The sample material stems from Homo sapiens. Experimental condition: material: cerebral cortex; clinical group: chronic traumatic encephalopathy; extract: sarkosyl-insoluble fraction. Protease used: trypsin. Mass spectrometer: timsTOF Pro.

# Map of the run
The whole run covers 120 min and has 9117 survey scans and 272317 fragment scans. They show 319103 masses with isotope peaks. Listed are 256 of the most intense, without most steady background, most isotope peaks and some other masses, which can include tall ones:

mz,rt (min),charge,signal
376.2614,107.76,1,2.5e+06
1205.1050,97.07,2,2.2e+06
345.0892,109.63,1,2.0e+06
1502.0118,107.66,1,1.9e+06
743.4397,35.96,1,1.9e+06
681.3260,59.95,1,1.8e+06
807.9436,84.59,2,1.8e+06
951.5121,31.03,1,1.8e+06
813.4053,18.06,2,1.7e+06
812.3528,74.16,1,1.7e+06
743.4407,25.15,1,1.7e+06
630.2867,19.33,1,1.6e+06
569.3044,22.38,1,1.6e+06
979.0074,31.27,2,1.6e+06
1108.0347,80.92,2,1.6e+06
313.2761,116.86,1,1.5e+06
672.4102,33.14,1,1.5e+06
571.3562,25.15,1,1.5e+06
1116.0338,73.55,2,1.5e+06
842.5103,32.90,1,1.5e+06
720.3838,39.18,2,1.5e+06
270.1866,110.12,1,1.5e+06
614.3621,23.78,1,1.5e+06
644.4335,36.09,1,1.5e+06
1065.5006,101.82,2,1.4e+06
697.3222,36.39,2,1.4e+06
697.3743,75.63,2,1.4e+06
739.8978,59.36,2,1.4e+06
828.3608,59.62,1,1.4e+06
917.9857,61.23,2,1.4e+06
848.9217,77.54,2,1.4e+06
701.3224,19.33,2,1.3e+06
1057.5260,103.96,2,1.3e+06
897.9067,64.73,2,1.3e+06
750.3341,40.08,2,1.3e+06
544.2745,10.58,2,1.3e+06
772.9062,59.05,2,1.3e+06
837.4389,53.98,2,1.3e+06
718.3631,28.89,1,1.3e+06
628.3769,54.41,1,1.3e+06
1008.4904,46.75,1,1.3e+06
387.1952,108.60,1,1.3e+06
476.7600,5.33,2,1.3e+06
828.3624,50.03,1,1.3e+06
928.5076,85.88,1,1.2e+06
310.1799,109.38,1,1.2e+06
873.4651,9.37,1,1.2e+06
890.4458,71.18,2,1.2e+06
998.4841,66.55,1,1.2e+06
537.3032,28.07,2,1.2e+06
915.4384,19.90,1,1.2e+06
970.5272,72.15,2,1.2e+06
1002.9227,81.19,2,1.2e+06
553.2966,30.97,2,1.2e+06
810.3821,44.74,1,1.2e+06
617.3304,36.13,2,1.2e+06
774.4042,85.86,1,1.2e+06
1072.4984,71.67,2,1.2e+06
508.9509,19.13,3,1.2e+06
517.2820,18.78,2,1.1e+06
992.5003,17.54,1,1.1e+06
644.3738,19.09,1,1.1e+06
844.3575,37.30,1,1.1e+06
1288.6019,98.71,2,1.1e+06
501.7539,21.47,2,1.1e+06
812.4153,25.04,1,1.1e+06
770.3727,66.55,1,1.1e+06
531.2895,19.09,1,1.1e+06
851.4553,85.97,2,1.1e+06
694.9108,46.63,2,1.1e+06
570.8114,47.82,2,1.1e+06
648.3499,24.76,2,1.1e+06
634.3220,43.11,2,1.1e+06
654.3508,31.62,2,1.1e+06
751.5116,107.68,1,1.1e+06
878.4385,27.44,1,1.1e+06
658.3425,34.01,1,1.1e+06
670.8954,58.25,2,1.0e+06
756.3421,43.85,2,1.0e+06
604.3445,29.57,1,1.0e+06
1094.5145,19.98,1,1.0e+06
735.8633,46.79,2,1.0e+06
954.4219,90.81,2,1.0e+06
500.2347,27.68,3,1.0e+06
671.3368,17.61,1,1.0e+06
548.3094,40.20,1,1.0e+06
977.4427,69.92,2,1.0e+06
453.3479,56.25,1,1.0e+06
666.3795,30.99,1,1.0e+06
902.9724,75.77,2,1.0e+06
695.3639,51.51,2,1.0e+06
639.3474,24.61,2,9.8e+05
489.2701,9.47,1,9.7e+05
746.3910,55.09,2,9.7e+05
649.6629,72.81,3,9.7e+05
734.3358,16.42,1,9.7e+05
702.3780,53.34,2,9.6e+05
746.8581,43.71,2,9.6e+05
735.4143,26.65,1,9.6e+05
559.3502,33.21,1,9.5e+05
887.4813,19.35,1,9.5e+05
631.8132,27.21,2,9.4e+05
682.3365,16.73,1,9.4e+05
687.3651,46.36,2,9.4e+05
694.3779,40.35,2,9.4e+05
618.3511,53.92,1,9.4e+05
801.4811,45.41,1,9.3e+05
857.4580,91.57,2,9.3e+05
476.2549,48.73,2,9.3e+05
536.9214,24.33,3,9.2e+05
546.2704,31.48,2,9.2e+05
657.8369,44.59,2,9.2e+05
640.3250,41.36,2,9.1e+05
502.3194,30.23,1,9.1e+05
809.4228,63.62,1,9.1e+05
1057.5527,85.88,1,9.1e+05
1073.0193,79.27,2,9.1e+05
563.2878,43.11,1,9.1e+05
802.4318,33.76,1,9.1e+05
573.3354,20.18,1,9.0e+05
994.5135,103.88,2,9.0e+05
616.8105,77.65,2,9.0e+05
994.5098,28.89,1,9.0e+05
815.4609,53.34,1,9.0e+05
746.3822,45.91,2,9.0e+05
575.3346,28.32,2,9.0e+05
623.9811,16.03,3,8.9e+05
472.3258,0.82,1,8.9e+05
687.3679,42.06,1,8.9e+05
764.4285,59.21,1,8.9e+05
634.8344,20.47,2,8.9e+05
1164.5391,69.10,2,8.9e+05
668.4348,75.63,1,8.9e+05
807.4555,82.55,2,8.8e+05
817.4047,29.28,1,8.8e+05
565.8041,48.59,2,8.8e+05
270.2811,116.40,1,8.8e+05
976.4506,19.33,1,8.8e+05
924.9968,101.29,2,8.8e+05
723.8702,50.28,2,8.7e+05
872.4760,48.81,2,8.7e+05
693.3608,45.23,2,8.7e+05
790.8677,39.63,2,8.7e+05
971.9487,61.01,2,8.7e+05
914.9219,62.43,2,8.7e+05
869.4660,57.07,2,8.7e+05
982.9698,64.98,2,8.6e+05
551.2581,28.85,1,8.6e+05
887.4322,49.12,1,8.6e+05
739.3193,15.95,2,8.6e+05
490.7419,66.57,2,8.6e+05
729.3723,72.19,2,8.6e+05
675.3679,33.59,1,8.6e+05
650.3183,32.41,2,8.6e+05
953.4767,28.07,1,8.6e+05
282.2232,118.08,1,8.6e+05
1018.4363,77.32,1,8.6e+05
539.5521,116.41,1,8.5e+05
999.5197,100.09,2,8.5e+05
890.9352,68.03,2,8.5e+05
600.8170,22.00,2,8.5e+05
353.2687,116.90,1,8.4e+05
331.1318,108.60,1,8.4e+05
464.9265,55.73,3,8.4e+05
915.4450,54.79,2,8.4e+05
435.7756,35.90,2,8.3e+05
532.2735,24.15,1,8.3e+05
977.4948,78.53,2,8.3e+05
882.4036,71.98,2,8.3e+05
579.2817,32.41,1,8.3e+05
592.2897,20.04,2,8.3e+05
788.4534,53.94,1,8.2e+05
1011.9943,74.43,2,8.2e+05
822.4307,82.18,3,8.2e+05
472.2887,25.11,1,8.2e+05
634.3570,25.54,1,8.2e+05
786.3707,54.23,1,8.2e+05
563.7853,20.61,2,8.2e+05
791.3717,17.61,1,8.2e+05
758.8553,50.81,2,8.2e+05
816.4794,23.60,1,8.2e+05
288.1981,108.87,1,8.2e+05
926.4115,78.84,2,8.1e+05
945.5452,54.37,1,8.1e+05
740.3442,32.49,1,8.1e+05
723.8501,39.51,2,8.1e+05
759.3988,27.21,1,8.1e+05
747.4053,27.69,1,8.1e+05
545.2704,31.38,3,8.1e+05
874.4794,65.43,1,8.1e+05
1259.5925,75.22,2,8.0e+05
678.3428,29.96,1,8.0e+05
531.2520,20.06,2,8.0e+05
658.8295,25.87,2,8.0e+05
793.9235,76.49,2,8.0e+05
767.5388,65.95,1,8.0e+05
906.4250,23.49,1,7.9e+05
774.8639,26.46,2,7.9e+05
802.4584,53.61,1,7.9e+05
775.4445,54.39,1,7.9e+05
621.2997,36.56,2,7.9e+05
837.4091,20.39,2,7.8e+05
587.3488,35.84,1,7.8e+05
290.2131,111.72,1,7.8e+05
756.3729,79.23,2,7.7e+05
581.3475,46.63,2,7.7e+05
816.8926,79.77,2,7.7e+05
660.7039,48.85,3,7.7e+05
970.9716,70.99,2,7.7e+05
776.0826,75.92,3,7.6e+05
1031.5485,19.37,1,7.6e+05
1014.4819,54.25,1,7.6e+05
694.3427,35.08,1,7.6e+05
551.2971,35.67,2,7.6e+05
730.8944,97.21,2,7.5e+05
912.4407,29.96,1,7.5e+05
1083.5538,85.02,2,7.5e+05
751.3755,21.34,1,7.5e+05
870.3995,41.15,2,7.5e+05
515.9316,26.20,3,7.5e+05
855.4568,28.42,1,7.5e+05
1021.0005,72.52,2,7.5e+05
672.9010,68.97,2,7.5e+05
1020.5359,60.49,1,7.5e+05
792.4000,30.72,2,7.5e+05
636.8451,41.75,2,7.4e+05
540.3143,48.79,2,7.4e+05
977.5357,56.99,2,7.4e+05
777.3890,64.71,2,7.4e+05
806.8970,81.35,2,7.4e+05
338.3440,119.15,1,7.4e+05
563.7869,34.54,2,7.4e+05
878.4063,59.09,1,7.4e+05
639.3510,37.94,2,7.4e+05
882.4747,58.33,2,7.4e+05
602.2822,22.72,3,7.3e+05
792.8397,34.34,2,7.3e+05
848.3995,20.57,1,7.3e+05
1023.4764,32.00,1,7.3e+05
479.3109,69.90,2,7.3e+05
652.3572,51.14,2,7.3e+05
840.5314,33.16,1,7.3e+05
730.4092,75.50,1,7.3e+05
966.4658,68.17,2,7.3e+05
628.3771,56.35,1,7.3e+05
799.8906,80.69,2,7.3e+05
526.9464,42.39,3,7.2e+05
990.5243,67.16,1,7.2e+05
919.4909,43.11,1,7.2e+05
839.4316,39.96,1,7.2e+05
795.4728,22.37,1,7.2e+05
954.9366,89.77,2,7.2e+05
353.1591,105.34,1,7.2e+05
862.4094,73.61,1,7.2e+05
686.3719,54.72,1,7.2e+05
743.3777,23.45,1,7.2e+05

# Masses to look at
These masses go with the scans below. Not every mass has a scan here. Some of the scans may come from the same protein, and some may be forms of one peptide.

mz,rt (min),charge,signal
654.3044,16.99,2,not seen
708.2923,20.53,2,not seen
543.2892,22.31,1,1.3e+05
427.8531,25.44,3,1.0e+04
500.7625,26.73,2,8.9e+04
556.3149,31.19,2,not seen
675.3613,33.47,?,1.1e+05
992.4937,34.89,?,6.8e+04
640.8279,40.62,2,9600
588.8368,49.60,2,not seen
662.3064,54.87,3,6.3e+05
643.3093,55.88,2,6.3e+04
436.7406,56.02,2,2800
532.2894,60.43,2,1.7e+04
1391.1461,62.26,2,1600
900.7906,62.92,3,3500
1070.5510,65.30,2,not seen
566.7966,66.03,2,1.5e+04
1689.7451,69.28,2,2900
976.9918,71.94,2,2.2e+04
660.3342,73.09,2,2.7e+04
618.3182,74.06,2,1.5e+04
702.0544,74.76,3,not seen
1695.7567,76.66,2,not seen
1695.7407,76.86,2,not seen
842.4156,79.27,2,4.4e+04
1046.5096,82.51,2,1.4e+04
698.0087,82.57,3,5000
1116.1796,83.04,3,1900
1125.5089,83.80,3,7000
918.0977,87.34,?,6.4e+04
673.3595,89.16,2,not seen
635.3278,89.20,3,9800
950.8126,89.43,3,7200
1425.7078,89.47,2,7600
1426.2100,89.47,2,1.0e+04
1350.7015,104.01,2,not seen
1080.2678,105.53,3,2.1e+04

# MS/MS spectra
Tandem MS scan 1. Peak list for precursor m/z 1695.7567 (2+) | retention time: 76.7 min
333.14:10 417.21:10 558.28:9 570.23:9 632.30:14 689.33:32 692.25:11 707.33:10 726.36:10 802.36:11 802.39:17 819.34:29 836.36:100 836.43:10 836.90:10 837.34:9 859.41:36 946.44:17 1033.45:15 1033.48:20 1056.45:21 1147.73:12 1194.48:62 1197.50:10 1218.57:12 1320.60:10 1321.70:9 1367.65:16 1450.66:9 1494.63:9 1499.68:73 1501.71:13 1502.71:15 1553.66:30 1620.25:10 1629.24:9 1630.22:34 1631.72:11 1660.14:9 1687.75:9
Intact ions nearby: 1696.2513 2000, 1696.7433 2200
Assigned peaks: y7 802.39 | y8 +G 859.41 | y9 +S 946.44 | y10 +S 1033.48 | y13 +GGA 1218.57 | y16 +PPS 1499.68 | b8 836.36 | b12 1194.48 | b8-NH3 819.34 | b17-H2O 1631.72
Top hit: LYQS[+27.9949]AGGMPGGM[+15.9949]PGGFPGGGAPPSGGASSGPTIEEVD - 10% / [+27.9949]-LYQSAGGMP[+15.9949]GGMPGGFPGGGAPPSGGASSGPTIEEVD - 10% / [+27.9949]-LYQSAGGMPGGM[+15.9949]PGGFPGGGAPPSGGASSGPTIEEVD - 5% / other - 75%

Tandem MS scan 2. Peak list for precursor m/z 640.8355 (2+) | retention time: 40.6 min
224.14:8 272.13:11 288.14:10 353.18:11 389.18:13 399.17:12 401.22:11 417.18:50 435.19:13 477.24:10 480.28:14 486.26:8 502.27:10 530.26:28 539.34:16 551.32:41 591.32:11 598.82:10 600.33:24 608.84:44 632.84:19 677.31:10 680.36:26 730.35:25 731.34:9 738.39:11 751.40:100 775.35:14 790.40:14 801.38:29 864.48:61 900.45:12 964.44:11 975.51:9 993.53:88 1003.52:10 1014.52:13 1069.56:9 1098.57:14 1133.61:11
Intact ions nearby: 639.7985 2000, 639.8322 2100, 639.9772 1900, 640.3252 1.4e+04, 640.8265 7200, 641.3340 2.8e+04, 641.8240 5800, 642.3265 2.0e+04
Assigned peaks: y4 480.28 | y5 +A 551.32 | y6 +E 680.36 | y7 +A 751.40 | y8 +I 864.48 | y9 +E 993.53 | b2 +[+27.9949]-MK 288.14 | b3 +E 417.18 | b4 +I 530.26 | b6 +AE 730.35 | b7 +A 801.38 | b8 +Y 964.44 | y9-H2O 975.51 | b3-H2O 399.17 | a3 389.18 | a4 502.27 | internal-AEA 272.13 | internal-AEAY 435.19 | internal-EAYL 477.24
Top hit: [+27.9949]-MKEIAEAYLGK - 90%

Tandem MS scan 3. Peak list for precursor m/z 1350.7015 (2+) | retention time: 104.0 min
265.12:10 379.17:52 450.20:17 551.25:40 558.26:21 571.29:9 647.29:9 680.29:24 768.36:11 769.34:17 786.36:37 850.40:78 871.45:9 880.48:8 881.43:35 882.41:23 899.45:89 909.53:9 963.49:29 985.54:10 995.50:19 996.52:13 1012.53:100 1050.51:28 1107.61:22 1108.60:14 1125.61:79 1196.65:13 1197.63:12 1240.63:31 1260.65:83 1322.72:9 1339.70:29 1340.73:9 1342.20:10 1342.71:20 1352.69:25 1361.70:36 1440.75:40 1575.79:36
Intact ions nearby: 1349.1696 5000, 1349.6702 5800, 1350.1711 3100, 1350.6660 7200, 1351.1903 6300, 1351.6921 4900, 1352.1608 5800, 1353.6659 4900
Assigned peaks: y2 +VM[+15.9949] 265.12 | y4 +GG 379.17 | y5 +A 450.20 | y6 +T 551.25 | y7 +E 680.29 | y9 +GI 850.40 | y10 +L 963.49 | y11 +S 1050.51 | y13 +PL 1260.65 | y14 +T 1361.70 | y16 +DV 1575.79 | b5 558.26 | b7 +DL 786.36 | b8 +L 899.45 | b9 +L 1012.53 | b10 +L 1125.61 | b11 +D 1240.63 | b12 +V 1339.70 | b13 +T 1440.75 | y13-CH4SO 1196.65 | b7-H2O 768.36 | b7-NH3 769.34 | b8-H2O 881.43 | b8-NH3 882.41 | b9-NH3 995.50 | b10-H2O 1107.61 | b10-NH3 1108.60 | a8 871.45 | precursor-NH3 2+ 1342.20
Top hit: SENVQDLLLLDVTPLSLGIETAGGVM[+15.9949] - 99%

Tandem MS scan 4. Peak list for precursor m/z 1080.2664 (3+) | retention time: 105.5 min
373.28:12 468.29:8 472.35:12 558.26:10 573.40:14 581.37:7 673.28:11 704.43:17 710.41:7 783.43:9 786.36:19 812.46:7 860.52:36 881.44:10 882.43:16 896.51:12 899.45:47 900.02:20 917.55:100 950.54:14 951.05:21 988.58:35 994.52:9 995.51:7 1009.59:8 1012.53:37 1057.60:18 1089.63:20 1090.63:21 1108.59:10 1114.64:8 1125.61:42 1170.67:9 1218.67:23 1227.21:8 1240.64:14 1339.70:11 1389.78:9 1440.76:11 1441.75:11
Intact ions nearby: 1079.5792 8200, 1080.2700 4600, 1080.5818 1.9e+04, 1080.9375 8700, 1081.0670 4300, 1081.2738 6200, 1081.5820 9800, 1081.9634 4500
Compared with scan 3, this peptide measures about 538.39 Da heavier. Shared peaks include scan 3's b5, b7, b8, b9, b10, b11, b12 and b13. Shifted by that mass: scan 3's y4 to 917.55 (y9 here), y5 to 988.58 (y10 here), y6 to 1089.63 (y11 here), y7 to 1218.67 (y12 here).
Assigned peaks: y3 +LIK 373.28 | y4 +V 472.35 | y5 +T 573.40 | y6 +M 704.43 | y8 +GV 860.52 | y9 +G 917.55 | y10 +A 988.58 | y11 +T 1089.63 | y12 +E 1218.67 | y18 2+ 900.02 | y19 2+ +T 950.54 | y21 2+ +DV 1057.60 | y23 2+ +LL 1170.67 | y24 2+ +L 1227.21 | b5 558.26 | b6 +D 673.28 | b7 +L 786.36 | b8 +L 899.45 | b9 +L 1012.53 | b10 +L 1125.61 | b11 +D 1240.64 | b12 +V 1339.70 | b13 +T 1440.76 | b8-H2O 881.44 | b8-NH3 882.43 | b9-H2O 994.52 | b9-NH3 995.51 | b10-NH3 1108.59 | internal-PLSLGI 581.37 | y19 2+ isotope 951.05 | y11 isotope 1090.63
Top hit: SENVQDLLLLDVTPLSLGIETAGGVMTVLIK - 99%

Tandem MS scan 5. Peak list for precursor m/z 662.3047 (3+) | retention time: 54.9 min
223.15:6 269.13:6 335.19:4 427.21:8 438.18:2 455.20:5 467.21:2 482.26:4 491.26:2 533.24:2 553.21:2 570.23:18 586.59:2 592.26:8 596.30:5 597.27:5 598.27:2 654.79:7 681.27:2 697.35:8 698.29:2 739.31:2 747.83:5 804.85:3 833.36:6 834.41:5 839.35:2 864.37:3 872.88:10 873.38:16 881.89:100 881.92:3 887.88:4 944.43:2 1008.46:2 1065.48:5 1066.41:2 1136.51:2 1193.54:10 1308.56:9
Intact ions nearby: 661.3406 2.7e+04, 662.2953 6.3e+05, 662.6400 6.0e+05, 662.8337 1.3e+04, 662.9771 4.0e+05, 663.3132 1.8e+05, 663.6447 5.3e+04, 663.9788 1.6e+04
Assigned peaks: nothing assigned
Top hit: none found

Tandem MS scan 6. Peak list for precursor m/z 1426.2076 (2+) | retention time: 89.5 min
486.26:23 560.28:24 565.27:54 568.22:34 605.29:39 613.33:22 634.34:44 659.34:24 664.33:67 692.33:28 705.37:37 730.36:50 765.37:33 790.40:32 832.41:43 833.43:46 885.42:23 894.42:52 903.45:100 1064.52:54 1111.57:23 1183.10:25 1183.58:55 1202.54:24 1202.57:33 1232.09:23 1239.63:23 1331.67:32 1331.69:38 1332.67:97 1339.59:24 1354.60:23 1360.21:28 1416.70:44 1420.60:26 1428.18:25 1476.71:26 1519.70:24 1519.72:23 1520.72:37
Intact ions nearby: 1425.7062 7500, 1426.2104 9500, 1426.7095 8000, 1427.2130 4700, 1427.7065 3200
Assigned peaks: y6 664.33 | y7 +T 765.37 | y8 +E 894.42 | y10 +AV 1064.52 | y13 +PGI 1331.69 | y22 2+ 1183.58 | b5 486.26 | b8 +FAQ 832.41 | b9 +A 903.45 | b14 1520.72
Top hit: VSGELFAQAPVEQ[+0.9840]YPGIAVETVTDSSR - 55% / VSGELFAQAPVEQYPGIAVETVTDSSR isolated at M+1 - 30% / other - 15%

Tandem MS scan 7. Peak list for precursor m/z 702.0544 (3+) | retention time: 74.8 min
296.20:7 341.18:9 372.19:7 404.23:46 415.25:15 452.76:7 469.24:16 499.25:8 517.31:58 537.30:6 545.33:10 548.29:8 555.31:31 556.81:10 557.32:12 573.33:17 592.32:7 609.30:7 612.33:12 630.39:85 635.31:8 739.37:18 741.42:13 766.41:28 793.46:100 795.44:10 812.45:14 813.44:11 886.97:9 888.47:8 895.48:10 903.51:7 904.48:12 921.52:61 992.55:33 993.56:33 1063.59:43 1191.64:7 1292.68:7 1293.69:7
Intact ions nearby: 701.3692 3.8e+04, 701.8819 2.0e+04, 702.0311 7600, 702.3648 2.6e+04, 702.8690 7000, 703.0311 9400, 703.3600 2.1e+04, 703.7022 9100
Assigned peaks: y3 +TQR 404.23 | y4 +I 517.31 | y5 +L 630.39 | y6 +Y 793.46 | y7 +Q 921.52 | y8 +A 992.55 | y9 +A 1063.59 | y10 +Q 1191.64 | y11 +T 1292.68 | y14 2+ +PAA 766.41 | b4 415.25 | b6 +GT 573.33 | b8 +PA 741.42 | b9 +A 812.45 | y7-H2O 903.51 | y7-NH3 904.48 | y17-H2O 2+ 886.97 | b3-H2O 296.20 | b6-H2O 555.31 | b10-H2O 895.48 | b14-H2O 1293.69 | a6 545.33 | internal-TPAA 341.18 | internal-PAATQ 469.24 | y8 isotope 993.56
Top hit: VTITGTPAATQAAQYLITQR - 99%

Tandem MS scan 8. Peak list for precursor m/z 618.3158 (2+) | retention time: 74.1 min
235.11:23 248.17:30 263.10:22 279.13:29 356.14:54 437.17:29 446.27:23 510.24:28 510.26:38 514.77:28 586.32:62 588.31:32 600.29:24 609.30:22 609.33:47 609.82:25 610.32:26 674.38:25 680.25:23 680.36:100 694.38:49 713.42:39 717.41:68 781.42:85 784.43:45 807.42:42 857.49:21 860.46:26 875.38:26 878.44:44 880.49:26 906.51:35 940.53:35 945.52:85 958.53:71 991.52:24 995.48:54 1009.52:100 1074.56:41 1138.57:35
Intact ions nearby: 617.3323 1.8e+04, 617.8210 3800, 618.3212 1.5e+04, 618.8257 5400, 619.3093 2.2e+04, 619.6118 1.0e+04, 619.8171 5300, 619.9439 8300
Assigned peaks: y6 694.38 | y7 +S 781.42 | y8 +V 880.49 | y9 +E 1009.52 | y10 +E 1138.57 | b3 +PEE 356.14 | b8 875.38 | y7-CH4SO 717.41 | y9-H2O 991.52 | y10-CH4SO 1074.56 | precursor-CH4SO 2+ 586.32 | precursor-H2O 2+ 609.30
Top hit: PEEVSSM[+15.9949]VLTK - 99%

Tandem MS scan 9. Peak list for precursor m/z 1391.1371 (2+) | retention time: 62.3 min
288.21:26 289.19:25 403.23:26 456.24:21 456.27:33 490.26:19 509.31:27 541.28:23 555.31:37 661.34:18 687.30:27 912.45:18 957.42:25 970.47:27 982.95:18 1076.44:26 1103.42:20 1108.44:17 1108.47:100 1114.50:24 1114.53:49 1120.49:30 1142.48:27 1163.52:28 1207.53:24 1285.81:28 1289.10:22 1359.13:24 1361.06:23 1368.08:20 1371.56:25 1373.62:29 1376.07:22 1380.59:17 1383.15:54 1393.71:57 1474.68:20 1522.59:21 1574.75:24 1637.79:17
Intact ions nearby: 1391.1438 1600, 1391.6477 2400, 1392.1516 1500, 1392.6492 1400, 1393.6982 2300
Assigned peaks: y2 +LR 288.21 | y3 +D 403.23 | y4 +S 490.26 | y7 +GGG 661.34 | y11 1108.47 | y12 +V 1207.53 | y24 2+ 1163.52 | b5 456.24 | b6 +V 555.31 | b17 1574.75 | y15-H2O 1474.68
Top hit: SPVTAVSASETSGDIATVC[+71.0371]DSAGGGSDLR - 90%

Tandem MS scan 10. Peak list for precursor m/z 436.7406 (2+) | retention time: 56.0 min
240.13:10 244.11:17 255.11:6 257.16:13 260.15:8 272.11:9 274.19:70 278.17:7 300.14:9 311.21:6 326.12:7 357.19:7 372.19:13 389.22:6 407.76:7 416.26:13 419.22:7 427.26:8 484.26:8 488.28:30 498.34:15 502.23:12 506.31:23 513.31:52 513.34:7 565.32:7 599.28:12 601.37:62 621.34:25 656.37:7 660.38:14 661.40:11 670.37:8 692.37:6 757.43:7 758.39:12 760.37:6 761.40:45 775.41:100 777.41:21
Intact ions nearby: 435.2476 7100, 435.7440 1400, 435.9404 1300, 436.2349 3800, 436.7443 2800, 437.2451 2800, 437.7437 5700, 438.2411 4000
Assigned peaks: y2 +VR 274.19 | y3 +D 389.22 | y4 +V 488.28 | y5 +I 601.37 | y6 +C[+71.0371] 775.41 | b2 +PC[+71.0371] 272.11 | b4 +IV 484.26 | b5 +D 599.28 | y2-NH3 257.16 | y3-NH3 372.19 | y6-NH3 758.39 | a2 244.11 | a3 357.19 | internal-IVDV 427.26 | internal-C[+71.0371]IVD 502.23
Top hit: PC[+71.0371]IVDVR - 99%

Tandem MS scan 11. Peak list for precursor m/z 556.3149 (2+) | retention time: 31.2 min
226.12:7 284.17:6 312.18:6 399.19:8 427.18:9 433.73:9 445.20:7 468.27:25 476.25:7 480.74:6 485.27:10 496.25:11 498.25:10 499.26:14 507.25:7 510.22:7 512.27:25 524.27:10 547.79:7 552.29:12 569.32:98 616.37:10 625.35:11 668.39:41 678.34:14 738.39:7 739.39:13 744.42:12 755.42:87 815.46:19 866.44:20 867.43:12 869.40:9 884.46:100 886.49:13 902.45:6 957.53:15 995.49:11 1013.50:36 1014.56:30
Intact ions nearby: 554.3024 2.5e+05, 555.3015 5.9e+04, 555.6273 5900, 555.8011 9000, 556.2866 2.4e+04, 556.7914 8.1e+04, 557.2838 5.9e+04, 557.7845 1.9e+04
Assigned peaks: y5 616.37 | y6 +Q 744.42 | y7 +A 815.46 | y8 +A 886.49 | y9 +A 957.53 | y10 +G 1014.56 | b3 +PGA 226.12 | b6 +AAQ 496.25 | b9 +IQE 866.44 | y4-H2O 485.27 | y10-NH3 2+ 499.26 | precursor-NH3 2+ 547.79
Top hit: PGAAAQIQEVK - 99%

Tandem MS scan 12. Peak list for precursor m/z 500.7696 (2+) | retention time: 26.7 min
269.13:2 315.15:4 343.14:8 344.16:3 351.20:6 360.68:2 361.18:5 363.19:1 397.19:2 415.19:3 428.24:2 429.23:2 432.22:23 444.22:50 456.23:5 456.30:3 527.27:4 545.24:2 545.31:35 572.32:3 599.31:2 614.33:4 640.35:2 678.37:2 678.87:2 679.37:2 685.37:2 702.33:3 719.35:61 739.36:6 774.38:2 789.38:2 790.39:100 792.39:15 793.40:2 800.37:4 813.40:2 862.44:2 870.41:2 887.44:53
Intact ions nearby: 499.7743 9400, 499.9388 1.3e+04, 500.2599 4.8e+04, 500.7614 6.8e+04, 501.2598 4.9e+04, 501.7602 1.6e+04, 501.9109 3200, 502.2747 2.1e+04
Assigned peaks: y3 +GER 361.18 | y4 +A 432.22 | y5 +I 545.31 | y6 +C[+71.0371] 719.35 | y7 +A 790.39 | y8 +P 887.44 | y8 2+ 444.22 | b4 456.23 | b6 +IA 640.35 | y3-NH3 344.16 | y4-NH3 415.19 | y6-NH3 702.33 | y8-NH3 870.41 | internal-PAC[+71.0371] 343.14
Top hit: IPAC[+71.0371]IAGER - 99%

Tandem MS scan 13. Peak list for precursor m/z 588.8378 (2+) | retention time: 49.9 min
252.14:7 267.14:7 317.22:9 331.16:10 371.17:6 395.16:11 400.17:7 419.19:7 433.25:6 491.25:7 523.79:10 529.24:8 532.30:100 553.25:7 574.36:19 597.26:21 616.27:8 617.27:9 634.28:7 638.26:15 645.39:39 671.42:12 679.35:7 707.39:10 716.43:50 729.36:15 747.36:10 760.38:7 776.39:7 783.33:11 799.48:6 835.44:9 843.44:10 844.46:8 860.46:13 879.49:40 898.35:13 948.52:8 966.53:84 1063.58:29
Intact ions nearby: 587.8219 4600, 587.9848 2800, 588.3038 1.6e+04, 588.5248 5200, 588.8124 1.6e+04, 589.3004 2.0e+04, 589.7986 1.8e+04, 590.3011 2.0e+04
Assigned peaks: y3 +IGK 317.22 | y6 +GSI 574.36 | y7 +A 645.39 | y8 +A 716.43 | y9 +Y 879.49 | y10 +S 966.53 | y11 +P 1063.58 | y11 2+ 532.30 | b8 747.36 | b9 +I 860.46 | y10-H2O 948.52 | b8-H2O 729.36 | internal-PSYA 419.19
Top hit: IPSYAAGSIIGK - 99%

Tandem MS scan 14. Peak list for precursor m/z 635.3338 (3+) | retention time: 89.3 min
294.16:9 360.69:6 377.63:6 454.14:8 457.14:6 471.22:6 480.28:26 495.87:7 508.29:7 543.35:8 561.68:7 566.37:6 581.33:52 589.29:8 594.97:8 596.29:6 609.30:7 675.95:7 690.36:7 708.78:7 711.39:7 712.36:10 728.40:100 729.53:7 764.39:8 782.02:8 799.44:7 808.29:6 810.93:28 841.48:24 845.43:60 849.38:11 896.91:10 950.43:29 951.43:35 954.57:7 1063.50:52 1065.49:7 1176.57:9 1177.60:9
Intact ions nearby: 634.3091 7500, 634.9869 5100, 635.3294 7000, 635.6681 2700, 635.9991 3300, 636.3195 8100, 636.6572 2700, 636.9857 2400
Assigned peaks: y4 480.28 | y5 +T 581.33 | y6 +F 728.40 | y7 +L 841.48 | y8 +L 954.57 | y15 2+ 845.43 | b5 508.29 | b7 2+ +PD 360.69 | b9 +DD 950.43 | b10 +L 1063.50 | b11 +L 1176.57 | internal-GVH 294.16
Top hit: TLGVHPDDDLLFTVFSK - 99%

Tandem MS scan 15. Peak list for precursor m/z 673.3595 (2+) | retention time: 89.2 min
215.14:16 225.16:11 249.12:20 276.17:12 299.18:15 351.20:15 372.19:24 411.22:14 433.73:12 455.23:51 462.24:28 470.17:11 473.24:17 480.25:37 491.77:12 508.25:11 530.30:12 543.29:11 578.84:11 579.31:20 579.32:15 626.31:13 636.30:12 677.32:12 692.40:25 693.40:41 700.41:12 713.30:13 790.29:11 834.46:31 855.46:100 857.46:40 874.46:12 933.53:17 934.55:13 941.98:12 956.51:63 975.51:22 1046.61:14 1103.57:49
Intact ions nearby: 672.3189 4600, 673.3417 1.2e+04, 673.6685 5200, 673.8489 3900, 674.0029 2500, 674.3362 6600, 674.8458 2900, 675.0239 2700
Assigned peaks: y3 +GFK 351.20 | y4 +E 480.25 | y5 +V 579.31 | y6 +L 692.40 | y7 +Y 855.46 | y8 +T 956.51 | y9 +F 1103.57 | y2-H2O 276.17 | y4-H2O 462.24 | y9-H2O 2+ 543.29 | b3-H2O 372.19 | b4-H2O 473.24 | b5-H2O 636.30 | a2 215.14 | internal-FT 249.12
Top hit: EIFTYLVEGFK - 99%

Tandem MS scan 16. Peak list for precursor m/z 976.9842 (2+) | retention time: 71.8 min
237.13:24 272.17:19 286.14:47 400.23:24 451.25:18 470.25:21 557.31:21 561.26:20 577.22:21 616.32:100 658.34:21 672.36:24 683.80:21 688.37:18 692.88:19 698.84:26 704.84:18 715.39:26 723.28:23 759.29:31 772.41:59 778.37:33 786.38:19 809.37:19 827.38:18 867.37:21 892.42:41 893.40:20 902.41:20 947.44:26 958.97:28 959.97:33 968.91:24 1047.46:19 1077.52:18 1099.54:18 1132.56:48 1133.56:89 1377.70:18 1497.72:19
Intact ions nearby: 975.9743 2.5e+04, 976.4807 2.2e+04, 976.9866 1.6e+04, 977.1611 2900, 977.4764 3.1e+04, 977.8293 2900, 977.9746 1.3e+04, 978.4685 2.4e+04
Assigned peaks: y5 616.32 | y6 +V 715.39 | y7 +G 772.41 | y10 +SC[+71.0371]V 1132.56 | y12 2+ +TY 698.84 | y13 +T 1497.72 | b3 +GID 286.14 | b7 658.34
Top hit: GIDLGTTYSC[+71.0371]VGVFQHGK - 90%

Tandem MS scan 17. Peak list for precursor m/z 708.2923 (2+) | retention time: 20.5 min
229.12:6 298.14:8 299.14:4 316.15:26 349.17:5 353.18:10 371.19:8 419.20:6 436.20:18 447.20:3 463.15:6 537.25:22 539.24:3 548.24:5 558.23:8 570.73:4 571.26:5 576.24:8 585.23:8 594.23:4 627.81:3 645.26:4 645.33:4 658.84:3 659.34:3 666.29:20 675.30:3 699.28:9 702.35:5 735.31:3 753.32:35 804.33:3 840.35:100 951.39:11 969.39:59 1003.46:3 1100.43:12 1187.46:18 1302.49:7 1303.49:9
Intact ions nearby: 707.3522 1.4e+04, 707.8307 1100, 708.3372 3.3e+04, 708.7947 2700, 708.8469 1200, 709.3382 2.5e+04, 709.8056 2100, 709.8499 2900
Assigned peaks: y2 +C[+71.0371]R 349.17 | y3 +S 436.20 | y4 +T 537.25 | y5 +E 666.29 | y6 +S 753.32 | y7 +S 840.35 | y8 +E 969.39 | y9 +M 1100.43 | y10 +S 1187.46 | y10 2+ 594.23 | y11 +D 1302.49 | b2 +LD 229.12 | b3 +S 316.15 | b4 +M 447.20 | b5 +E 576.24 | y6-H2O 735.31 | y8-H2O 951.39 | y10-H2O 2+ 585.23 | b3-H2O 298.14 | b5-H2O 558.23 | b6-H2O 645.26 | a4 419.20 | a5 548.24 | precursor-H2O 2+ 699.28 | internal-DSME 463.15 | y11 isotope 1303.49
Top hit: LDSMESSETSC[+71.0371]R - 99%

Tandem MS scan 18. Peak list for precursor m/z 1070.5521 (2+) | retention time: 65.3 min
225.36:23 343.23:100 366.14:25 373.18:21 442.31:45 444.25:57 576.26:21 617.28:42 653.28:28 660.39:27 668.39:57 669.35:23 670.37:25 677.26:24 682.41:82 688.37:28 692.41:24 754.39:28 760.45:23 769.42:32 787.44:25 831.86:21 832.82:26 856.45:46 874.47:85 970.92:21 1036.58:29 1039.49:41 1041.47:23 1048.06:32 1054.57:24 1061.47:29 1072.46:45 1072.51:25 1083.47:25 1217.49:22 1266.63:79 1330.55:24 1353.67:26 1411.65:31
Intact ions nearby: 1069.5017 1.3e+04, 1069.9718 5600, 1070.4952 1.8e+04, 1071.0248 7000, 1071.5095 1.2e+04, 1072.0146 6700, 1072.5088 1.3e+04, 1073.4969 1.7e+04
Assigned peaks: y3 +PVK 343.23 | y4 +V 442.31 | y6 +PE 668.39 | y10 1054.57 | y12 +PD 1266.63 | y13 +S 1353.67 | b6 688.37 | b7 +V 787.44 | b8 +S 874.47 | b6-H2O 670.37 | b7-H2O 769.42 | b8-H2O 856.45
Top hit: TLVLSC[+71.0371]VSPDNANSPEVPVK - 90%

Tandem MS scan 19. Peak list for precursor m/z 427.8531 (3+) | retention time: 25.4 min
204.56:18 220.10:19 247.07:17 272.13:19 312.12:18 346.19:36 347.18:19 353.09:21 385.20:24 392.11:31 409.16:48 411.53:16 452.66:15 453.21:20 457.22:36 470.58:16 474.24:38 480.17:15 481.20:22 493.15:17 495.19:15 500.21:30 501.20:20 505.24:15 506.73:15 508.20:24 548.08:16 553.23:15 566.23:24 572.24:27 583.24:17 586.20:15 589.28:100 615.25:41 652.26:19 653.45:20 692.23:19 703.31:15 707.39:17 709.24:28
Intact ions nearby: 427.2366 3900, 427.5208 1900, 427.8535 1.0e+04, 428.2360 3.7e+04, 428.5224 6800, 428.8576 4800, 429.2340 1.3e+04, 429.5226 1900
Assigned peaks: nothing assigned
Top hit: no confident match

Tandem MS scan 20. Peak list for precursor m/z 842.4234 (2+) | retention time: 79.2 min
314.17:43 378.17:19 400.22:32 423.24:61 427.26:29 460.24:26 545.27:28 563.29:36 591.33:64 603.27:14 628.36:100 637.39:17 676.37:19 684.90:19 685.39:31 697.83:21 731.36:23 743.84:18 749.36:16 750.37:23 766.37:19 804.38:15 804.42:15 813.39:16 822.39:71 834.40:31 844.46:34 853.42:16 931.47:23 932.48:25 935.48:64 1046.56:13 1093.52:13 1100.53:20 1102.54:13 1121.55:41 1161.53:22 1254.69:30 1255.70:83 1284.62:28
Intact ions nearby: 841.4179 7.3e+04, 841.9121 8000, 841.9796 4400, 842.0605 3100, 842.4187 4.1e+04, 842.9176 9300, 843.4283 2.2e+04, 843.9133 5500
Assigned peaks: y4 423.24 | y6 +PA 591.33 | y8 +GC[+71.0371] 822.39 | y9 +L 935.48 | y10 +W 1121.55 | y11 +Y 1284.62 | b4 400.22 | b5 +Y 563.29 | b6 +W 749.36 | b9 +LGC[+71.0371] 1093.52 | b5-H2O 545.27 | b6-H2O 731.36 | internal-PAPGH 460.24
Top hit: SIAQYWLGC[+71.0371]PAPGHL - 90%

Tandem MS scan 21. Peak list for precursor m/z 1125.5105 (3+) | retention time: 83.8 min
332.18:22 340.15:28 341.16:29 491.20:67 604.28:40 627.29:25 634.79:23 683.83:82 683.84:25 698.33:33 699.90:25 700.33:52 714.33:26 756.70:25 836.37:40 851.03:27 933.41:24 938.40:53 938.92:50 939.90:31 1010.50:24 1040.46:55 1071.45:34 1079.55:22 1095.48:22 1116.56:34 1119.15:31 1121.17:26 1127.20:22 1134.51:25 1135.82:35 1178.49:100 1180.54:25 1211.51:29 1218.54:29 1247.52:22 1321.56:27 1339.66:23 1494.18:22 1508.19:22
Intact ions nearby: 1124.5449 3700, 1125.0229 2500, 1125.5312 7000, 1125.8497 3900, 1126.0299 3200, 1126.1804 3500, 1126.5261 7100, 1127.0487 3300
Assigned peaks: y4 491.20 | y5 +I 604.28 | y13 1218.54 | b8 836.37 | b9 +P 933.41 | b12 +GGM 1178.49
Top hit: [+27.9949]-LYQSAGGMPGGMPGGFPGGGAPPSGGASSGPTIEEVD - 30% / LYQS[+27.9949]AGGMPGGMPGGFPGGGAPPSGGASSGPTIEEVD - 5% / other - 65%

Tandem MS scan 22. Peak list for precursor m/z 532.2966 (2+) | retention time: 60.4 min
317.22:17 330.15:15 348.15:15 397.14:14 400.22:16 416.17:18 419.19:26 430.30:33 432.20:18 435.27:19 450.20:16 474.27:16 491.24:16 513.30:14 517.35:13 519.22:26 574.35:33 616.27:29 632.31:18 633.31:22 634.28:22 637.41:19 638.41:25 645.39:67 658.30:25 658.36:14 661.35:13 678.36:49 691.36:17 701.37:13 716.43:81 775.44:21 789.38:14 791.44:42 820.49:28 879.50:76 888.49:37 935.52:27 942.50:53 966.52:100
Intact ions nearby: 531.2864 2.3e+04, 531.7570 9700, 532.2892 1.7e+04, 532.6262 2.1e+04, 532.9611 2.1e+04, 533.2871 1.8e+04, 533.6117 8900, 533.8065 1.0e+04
Compared with scan 13, the neutral mass is about 113.08 Da lighter. Shared peaks include scan 13's y3, y6, y7, y8, y9 and y10. Moved by the same mass: scan 13's b8 to 634.28 (b7 here).
Assigned peaks: y3 +IGK 317.22 | y4 +I 430.30 | y6 +GS 574.35 | y7 +A 645.39 | y8 +A 716.43 | y9 +Y 879.50 | y10 +S 966.52 | b3 +PSY 348.15 | b4 +A 419.19 | b7 +AGS 634.28 | b3-H2O 330.15 | b7-H2O 616.27
Top hit: PSYAAGSIIGK - 99%

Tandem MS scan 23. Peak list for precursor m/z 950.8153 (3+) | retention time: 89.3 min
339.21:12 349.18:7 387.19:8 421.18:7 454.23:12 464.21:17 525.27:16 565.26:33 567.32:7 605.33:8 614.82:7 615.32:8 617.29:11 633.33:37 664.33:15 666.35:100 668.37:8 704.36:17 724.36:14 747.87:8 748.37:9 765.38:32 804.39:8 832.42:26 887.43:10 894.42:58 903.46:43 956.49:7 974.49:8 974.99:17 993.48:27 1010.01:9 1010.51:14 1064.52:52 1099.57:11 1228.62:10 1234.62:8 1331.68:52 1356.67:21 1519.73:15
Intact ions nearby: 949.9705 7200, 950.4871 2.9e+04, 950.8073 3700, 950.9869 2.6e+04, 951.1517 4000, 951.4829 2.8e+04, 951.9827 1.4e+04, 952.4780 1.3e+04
Assigned peaks: y3 +SSR 349.18 | y4 +D 464.21 | y5 +T 565.26 | y6 +V 664.33 | y7 +T 765.38 | y8 +E 894.42 | y9 +V 993.48 | y10 +A 1064.52 | y12 +GI 1234.62 | y13 +P 1331.68 | y13 2+ 666.35 | y14 2+ +Y 747.87 | y18 2+ 974.49 | y19 2+ +A 1010.01 | b6 633.33 | b7 +A 704.36 | b8 +Q 832.42 | b9 +A 903.46 | b11 +PV 1099.57 | b12 +E 1228.62 | b13 +Q 1356.67 | b14 +Y 1519.73 | b6-H2O 615.32 | a6 605.33 | internal-PVEQ 454.23 | internal-PGIAVE 567.32 | internal-PVEQY 617.29 | y14 2+ isotope 748.37 | y18 2+ isotope 974.99 | y19 2+ isotope 1010.51
Top hit: VSGELFAQAPVEQYPGIAVETVTDSSR - 99%

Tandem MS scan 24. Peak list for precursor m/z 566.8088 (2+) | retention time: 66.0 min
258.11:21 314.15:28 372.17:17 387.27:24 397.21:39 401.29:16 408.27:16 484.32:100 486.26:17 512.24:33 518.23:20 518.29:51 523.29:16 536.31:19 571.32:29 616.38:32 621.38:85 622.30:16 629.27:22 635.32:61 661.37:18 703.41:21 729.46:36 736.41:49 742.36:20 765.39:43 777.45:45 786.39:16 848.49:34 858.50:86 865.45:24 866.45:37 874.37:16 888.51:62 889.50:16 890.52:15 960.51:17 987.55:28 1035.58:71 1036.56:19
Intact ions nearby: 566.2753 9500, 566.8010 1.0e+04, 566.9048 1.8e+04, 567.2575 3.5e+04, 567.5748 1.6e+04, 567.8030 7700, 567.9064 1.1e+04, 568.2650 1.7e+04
Assigned peaks: y3 +VLR 387.27 | y4 +P 484.32 | y5 +H 621.38 | y6 +D 736.41 | y7 +E 865.45 | y9 2+ +GI 518.29 | b4 397.21 | b5 +D 512.24 | y8-H2O 960.51
Top hit: PGIEDHPVLR - 99%

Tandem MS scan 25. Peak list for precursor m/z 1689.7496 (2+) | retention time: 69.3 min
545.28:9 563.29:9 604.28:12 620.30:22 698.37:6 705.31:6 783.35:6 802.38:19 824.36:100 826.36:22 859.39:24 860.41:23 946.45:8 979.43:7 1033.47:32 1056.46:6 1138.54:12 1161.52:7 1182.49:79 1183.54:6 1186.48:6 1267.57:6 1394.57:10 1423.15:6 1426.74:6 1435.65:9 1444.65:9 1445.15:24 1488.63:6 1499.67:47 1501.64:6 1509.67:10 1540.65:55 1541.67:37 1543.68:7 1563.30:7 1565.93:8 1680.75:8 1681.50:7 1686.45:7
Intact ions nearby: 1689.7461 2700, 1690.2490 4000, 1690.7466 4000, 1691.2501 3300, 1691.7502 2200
Assigned peaks: y5 604.28 | y7 +PT 802.38 | y8 +G 859.39 | y9 +S 946.45 | y10 +S 1033.47 | y12 +GA 1161.52 | y16 1499.67 | b5 563.29 | b6 +G 620.30 | b8 +GM[+15.9949] 824.36 | b12 1182.49 | b16 1540.65 | precursor-H2O 2+ 1680.75
Top hit: LYQSAGGM[+15.9949]PGGM[+15.9949]PGGFPGGGAPPSGGASSGPTIEEVD - 90%

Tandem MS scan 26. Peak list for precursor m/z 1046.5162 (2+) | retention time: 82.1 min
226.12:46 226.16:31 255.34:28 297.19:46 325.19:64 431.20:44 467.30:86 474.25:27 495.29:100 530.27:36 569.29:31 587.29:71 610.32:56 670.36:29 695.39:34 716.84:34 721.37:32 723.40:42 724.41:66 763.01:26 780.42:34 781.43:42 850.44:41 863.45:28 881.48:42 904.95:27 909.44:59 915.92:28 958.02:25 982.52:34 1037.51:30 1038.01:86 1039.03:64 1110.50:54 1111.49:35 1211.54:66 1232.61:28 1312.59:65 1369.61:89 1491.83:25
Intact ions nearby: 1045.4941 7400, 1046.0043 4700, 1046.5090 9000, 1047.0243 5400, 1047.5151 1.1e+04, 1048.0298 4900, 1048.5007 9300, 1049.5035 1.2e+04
Assigned peaks: y3 +FQH 431.20 | y4 +V 530.27 | y5 +G 587.29 | y9 1110.50 | y10 +T 1211.54 | y11 +T 1312.59 | y12 +G 1369.61 | b3 +GPA 226.12 | b4 +V 325.19 | b6 +GI 495.29 | b7 +D 610.32 | b8 +L 723.40 | b9 +G 780.42 | b10 +T 881.48 | b11 +T 982.52 | b13 +YS 1232.61 | b10-H2O 863.45 | a4 297.19 | a6 467.30 | precursor-H2O 2+ 1037.51 | precursor-NH3 2+ 1038.01
Top hit: GPAVGIDLGTTYSC[+71.0371]VGVFQH - 95%

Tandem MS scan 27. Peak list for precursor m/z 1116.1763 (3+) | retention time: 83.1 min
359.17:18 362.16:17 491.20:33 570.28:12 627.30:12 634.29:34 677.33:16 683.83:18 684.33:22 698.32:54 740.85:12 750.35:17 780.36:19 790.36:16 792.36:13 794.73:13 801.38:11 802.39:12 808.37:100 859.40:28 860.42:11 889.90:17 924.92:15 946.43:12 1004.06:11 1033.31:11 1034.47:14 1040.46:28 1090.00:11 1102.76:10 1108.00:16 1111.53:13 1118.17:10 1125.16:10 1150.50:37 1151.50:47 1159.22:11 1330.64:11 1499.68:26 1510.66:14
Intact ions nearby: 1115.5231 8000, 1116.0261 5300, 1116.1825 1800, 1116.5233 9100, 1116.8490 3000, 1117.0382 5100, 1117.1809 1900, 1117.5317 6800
Relative to scan 25, the neutral mass is about 31.98 Da lighter. Recurring here: that scan's y7, y8, y9 and y16. Shifted by that mass: that scan's b12 to 1150.50.
Assigned peaks: y3 +EVD 362.16 | y4 +E 491.20 | y7 +PTI 802.39 | y8 +G 859.40 | y9 +S 946.43 | y16 1499.68 | b7 677.33 | b8 +M 808.37 | b12 1150.50 | b8-H2O 790.36 | internal-PGGF 359.17 | internal-PTIEE 570.28 | b12 isotope 1151.50
Top hit: LYQSAGGMPGGMPGGFPGGGAPPSGGASSGPTIEEVD - 90%

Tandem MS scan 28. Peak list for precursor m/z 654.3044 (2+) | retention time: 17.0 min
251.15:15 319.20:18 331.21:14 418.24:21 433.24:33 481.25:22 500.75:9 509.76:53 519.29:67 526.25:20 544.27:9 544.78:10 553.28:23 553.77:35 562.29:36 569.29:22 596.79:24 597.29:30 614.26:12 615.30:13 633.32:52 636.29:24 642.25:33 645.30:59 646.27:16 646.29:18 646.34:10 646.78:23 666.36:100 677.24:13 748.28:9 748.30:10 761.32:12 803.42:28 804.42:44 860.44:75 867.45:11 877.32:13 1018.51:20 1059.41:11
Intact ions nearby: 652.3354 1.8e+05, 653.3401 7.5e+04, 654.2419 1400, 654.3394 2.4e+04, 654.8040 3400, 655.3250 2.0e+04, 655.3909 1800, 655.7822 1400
Assigned peaks: y3 +GVR 331.21 | y4 +S 418.24 | y5 +T 519.29 | y6 +F 666.36 | y7 +H 803.42 | y8 +G 860.44 | y9 2+ +T 481.25 | y10 +G 1018.51 | y10 2+ 509.76 | y11 2+ +S 553.28 | y12 2+ +S 596.79 | b7 642.25 | y10-H2O 2+ 500.75 | y11-H2O 2+ 544.27 | precursor-H2O 2+ 645.30 | y11-H2O 2+ isotope 544.78
Top hit: DSSGTGHFTSGVR - 99%

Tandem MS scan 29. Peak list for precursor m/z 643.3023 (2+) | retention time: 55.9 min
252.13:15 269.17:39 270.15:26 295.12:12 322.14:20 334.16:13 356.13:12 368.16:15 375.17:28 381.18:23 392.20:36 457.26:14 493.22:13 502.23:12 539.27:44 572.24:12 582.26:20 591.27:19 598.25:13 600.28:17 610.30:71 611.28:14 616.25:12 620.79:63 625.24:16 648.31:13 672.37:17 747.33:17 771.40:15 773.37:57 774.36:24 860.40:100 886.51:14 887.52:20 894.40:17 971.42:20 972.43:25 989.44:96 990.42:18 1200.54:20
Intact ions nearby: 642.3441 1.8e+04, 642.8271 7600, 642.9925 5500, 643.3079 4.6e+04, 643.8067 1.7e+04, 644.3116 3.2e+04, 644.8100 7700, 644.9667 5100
Assigned peaks: y3 +NMK 392.20 | y4 +F 539.27 | y5 +A 610.30 | y6 +Y 773.37 | y7 +S 860.40 | y8 +E 989.44 | b7 747.33 | b8 +F 894.40 | y3-NH3 375.17 | y8-H2O 971.42 | y8-NH3 972.43 | b9-H2O 990.42 | a3 269.17 | internal-SYA 322.14
Top hit: NS[-18.0106]LESYAFNMK - 85% / other - 15%

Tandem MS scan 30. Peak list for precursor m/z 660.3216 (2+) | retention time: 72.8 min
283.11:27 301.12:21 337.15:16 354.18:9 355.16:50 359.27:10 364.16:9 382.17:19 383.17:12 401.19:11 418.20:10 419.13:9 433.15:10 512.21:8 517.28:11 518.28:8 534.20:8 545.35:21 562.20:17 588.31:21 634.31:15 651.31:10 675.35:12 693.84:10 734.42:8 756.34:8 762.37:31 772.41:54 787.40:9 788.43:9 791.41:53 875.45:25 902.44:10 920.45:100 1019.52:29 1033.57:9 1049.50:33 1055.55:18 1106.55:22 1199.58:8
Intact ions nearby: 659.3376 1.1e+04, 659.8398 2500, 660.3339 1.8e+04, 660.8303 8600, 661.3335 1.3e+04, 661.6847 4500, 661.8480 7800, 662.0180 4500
Assigned peaks: y5 675.35 | y6 +I 788.43 | b3 +C[+71.0371]N[+0.9840]E 419.13 | precursor-H2O 2+ 651.31
Top hit: C[+71.0371]N[+0.9840]EIINWLDK - 60% / other - 40%

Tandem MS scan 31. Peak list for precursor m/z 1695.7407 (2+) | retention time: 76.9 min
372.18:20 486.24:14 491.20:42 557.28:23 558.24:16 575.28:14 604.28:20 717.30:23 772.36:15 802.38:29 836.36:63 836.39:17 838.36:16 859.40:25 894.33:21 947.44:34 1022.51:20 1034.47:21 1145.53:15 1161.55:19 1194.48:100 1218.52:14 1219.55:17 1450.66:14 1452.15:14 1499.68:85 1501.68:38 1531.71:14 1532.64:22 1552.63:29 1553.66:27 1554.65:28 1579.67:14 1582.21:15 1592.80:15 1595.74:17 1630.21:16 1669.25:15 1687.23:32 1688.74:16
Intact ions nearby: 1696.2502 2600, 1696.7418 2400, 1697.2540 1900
Assigned peaks: y4 491.20 | y5 +I 604.28 | y7 +PT 802.38 | y8 +G 859.40 | y13 1218.52 | y16 +PPS 1499.68 | b8 836.36 | b12 1194.48 | b16 1552.63 | b18-H2O 1688.74 | precursor-NH3 2+ 1687.23 | internal-IEE 372.18
Top hit: [+27.9949]-LYQSAGGMP[+15.9949]GGMPGGFPGGGAPPSGGASSGPTIEEVD - 20% / [+27.9949]-LYQSAGGMPGGM[+15.9949]PGGFPGGGAPPSGGASSGPTIEEVD - 15% / other - 65%

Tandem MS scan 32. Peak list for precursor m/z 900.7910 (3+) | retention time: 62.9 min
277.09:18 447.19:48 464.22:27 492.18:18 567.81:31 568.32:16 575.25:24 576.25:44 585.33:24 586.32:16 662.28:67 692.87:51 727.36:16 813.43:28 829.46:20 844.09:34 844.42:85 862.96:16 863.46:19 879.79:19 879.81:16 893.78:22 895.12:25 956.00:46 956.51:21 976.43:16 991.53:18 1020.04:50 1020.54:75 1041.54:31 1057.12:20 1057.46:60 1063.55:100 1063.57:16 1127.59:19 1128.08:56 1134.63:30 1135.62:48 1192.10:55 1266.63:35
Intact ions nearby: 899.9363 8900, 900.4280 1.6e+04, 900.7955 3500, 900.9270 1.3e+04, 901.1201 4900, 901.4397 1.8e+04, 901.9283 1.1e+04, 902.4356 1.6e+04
Assigned peaks: y7 829.46 | y9 +PD 1041.54 | y10 2+ +K 585.33 | y12 2+ +SQ 692.87 | y14 2+ +QL 813.43 | y15 2+ +V 862.96 | y16 2+ +W 956.00 | y17 2+ +A 991.53 | y18 2+ +G 1020.04 | y19 2+ +S 1063.55 | y20 2+ +Q 1127.59 | y21 2+ +E 1192.10 | y22 3+ +M[+15.9949] 844.09 | b4 447.19 | b5 +Q 575.25 | b6 +S 662.28 | b9 +GAW 976.43 | y8-NH3 2+ 464.22 | precursor-NH3 3+ 895.12 | internal-M[+15.9949]E 277.09 | internal-M[+15.9949]EQS 492.18 | y22 3+ isotope 844.42 | y15 2+ isotope 863.46 | y18 2+ isotope 1020.54
Top hit: AVM[+15.9949]EQSGAWVQLSQKPDGINLQER - 99%

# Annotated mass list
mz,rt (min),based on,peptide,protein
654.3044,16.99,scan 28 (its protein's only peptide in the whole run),DSSGTGHFTSGVR,GSK3B (rests on one peptide)
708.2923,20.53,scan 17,LDSMESSETSC[+71.0371]R,PRKAB2
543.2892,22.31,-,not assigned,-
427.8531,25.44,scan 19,not assigned,-
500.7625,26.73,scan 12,IPAC[+71.0371]IAGER,DEFA3 (or a close relative)
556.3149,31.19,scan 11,PGAAAQIQEVK,SLC4A1
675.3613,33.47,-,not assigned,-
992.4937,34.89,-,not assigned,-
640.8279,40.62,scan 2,[+27.9949]-MKEIAEAYLGK,HSPA8
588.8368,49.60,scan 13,IPSYAAGSIIGK,NOVA1 (or a close relative)
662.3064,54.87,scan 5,not assigned,-
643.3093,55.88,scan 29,NS[-18.0106]LESYAFNMK,HSPA8
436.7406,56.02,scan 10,PC[+71.0371]IVDVR,HSDL2
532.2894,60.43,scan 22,PSYAAGSIIGK,NOVA1 (or a close relative)
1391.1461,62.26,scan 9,SPVTAVSASETSGDIATVC[+71.0371]DSAGGGSDLR,LYST
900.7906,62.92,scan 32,AVM[+15.9949]EQSGAWVQLSQKPDGINLQER,NOVA1
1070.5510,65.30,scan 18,TLVLSC[+71.0371]VSPDNANSPEVPVK,PLXNA4
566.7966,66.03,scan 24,PGIEDHPVLR,PLXNA4 (or a close relative)
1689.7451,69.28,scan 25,LYQSAGGM[+15.9949]PGGM[+15.9949]PGGFPGGGAPPSGGASSGPTIEEVD,HSPA8
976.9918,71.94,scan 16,GIDLGTTYSC[+71.0371]VGVFQHGK,HSPA8 (or a close relative)
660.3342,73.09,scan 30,C[+71.0371]N[+0.9840]EIINWLDK (uncertain),"HSPA8, if the peptide is right"
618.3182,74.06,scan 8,PEEVSSM[+15.9949]VLTK,HSPA8
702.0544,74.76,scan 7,VTITGTPAATQAAQYLITQR,NOVA1
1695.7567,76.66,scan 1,LYQS[+27.9949]AGGMPGGM[+15.9949]PGGFPGGGAPPSGGASSGPTIEEVD (only a guess),"HSPA8, if the peptide is right"
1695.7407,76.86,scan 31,[+27.9949]-LYQSAGGMP[+15.9949]GGMPGGFPGGGAPPSGGASSGPTIEEVD (only a guess),"HSPA8, if the peptide is right"
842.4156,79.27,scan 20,SIAQYWLGC[+71.0371]PAPGHL,VTN
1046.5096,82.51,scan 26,GPAVGIDLGTTYSC[+71.0371]VGVFQH,HSPA8
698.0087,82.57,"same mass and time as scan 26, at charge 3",GPAVGIDLGTTYSC[+71.0371]VGVFQH,HSPA8
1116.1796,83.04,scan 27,LYQSAGGMPGGMPGGFPGGGAPPSGGASSGPTIEEVD,HSPA8
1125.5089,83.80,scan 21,[+27.9949]-LYQSAGGMPGGMPGGFPGGGAPPSGGASSGPTIEEVD (only a guess),"HSPA8, if the peptide is right"
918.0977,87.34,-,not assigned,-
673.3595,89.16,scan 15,EIFTYLVEGFK,LYST
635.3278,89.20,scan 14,TLGVHPDDDLLFTVFSK,PLXNA4
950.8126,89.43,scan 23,VSGELFAQAPVEQYPGIAVETVTDSSR,NECAP1
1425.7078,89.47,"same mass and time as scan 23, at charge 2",VSGELFAQAPVEQYPGIAVETVTDSSR,NECAP1
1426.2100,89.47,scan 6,VSGELFAQAPVEQ[+0.9840]YPGIAVETVTDSSR (uncertain),NECAP1
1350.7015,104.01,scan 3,SENVQDLLLLDVTPLSLGIETAGGVM[+15.9949],HSPA8 (or a close relative)
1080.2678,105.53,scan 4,SENVQDLLLLDVTPLSLGIETAGGVMTVLIK,HSPA8

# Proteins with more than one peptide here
- Scans 2, 3, 4, 8, 16, 25, 26, 27 and 29: 8 peptides of Heat shock cognate 71 kDa protein (HSPA8, P11142). These scans cover residues 4-25, 116-137, 385-415, 540-550 and 610-646 of its 646 residues. 2 of the peptides could also come from a close relative. Scans 1, 21, 30 and 31 may belong here too.
- Scans 7, 13, 22 and 32: 4 peptides of RNA-binding protein Nova-1 (NOVA1, P51513). These scans cover residues 56-67, 196-219 and 472-491 of its 507 residues. 2 of the peptides could also come from a close relative.
- Scans 9 and 15: 2 peptides of Lysosomal-trafficking regulator (LYST, Q99698). These scans cover residues 2704-2714 and 3659-3687 of its 3801 residues.
- Scans 14, 18 and 24: 3 peptides of Plexin-A4 (PLXNA4, Q9HCM2). These scans cover residues 325-341, 1327-1336 and 1499-1518 of its 1894 residues. 1 of the peptides could also come from a close relative.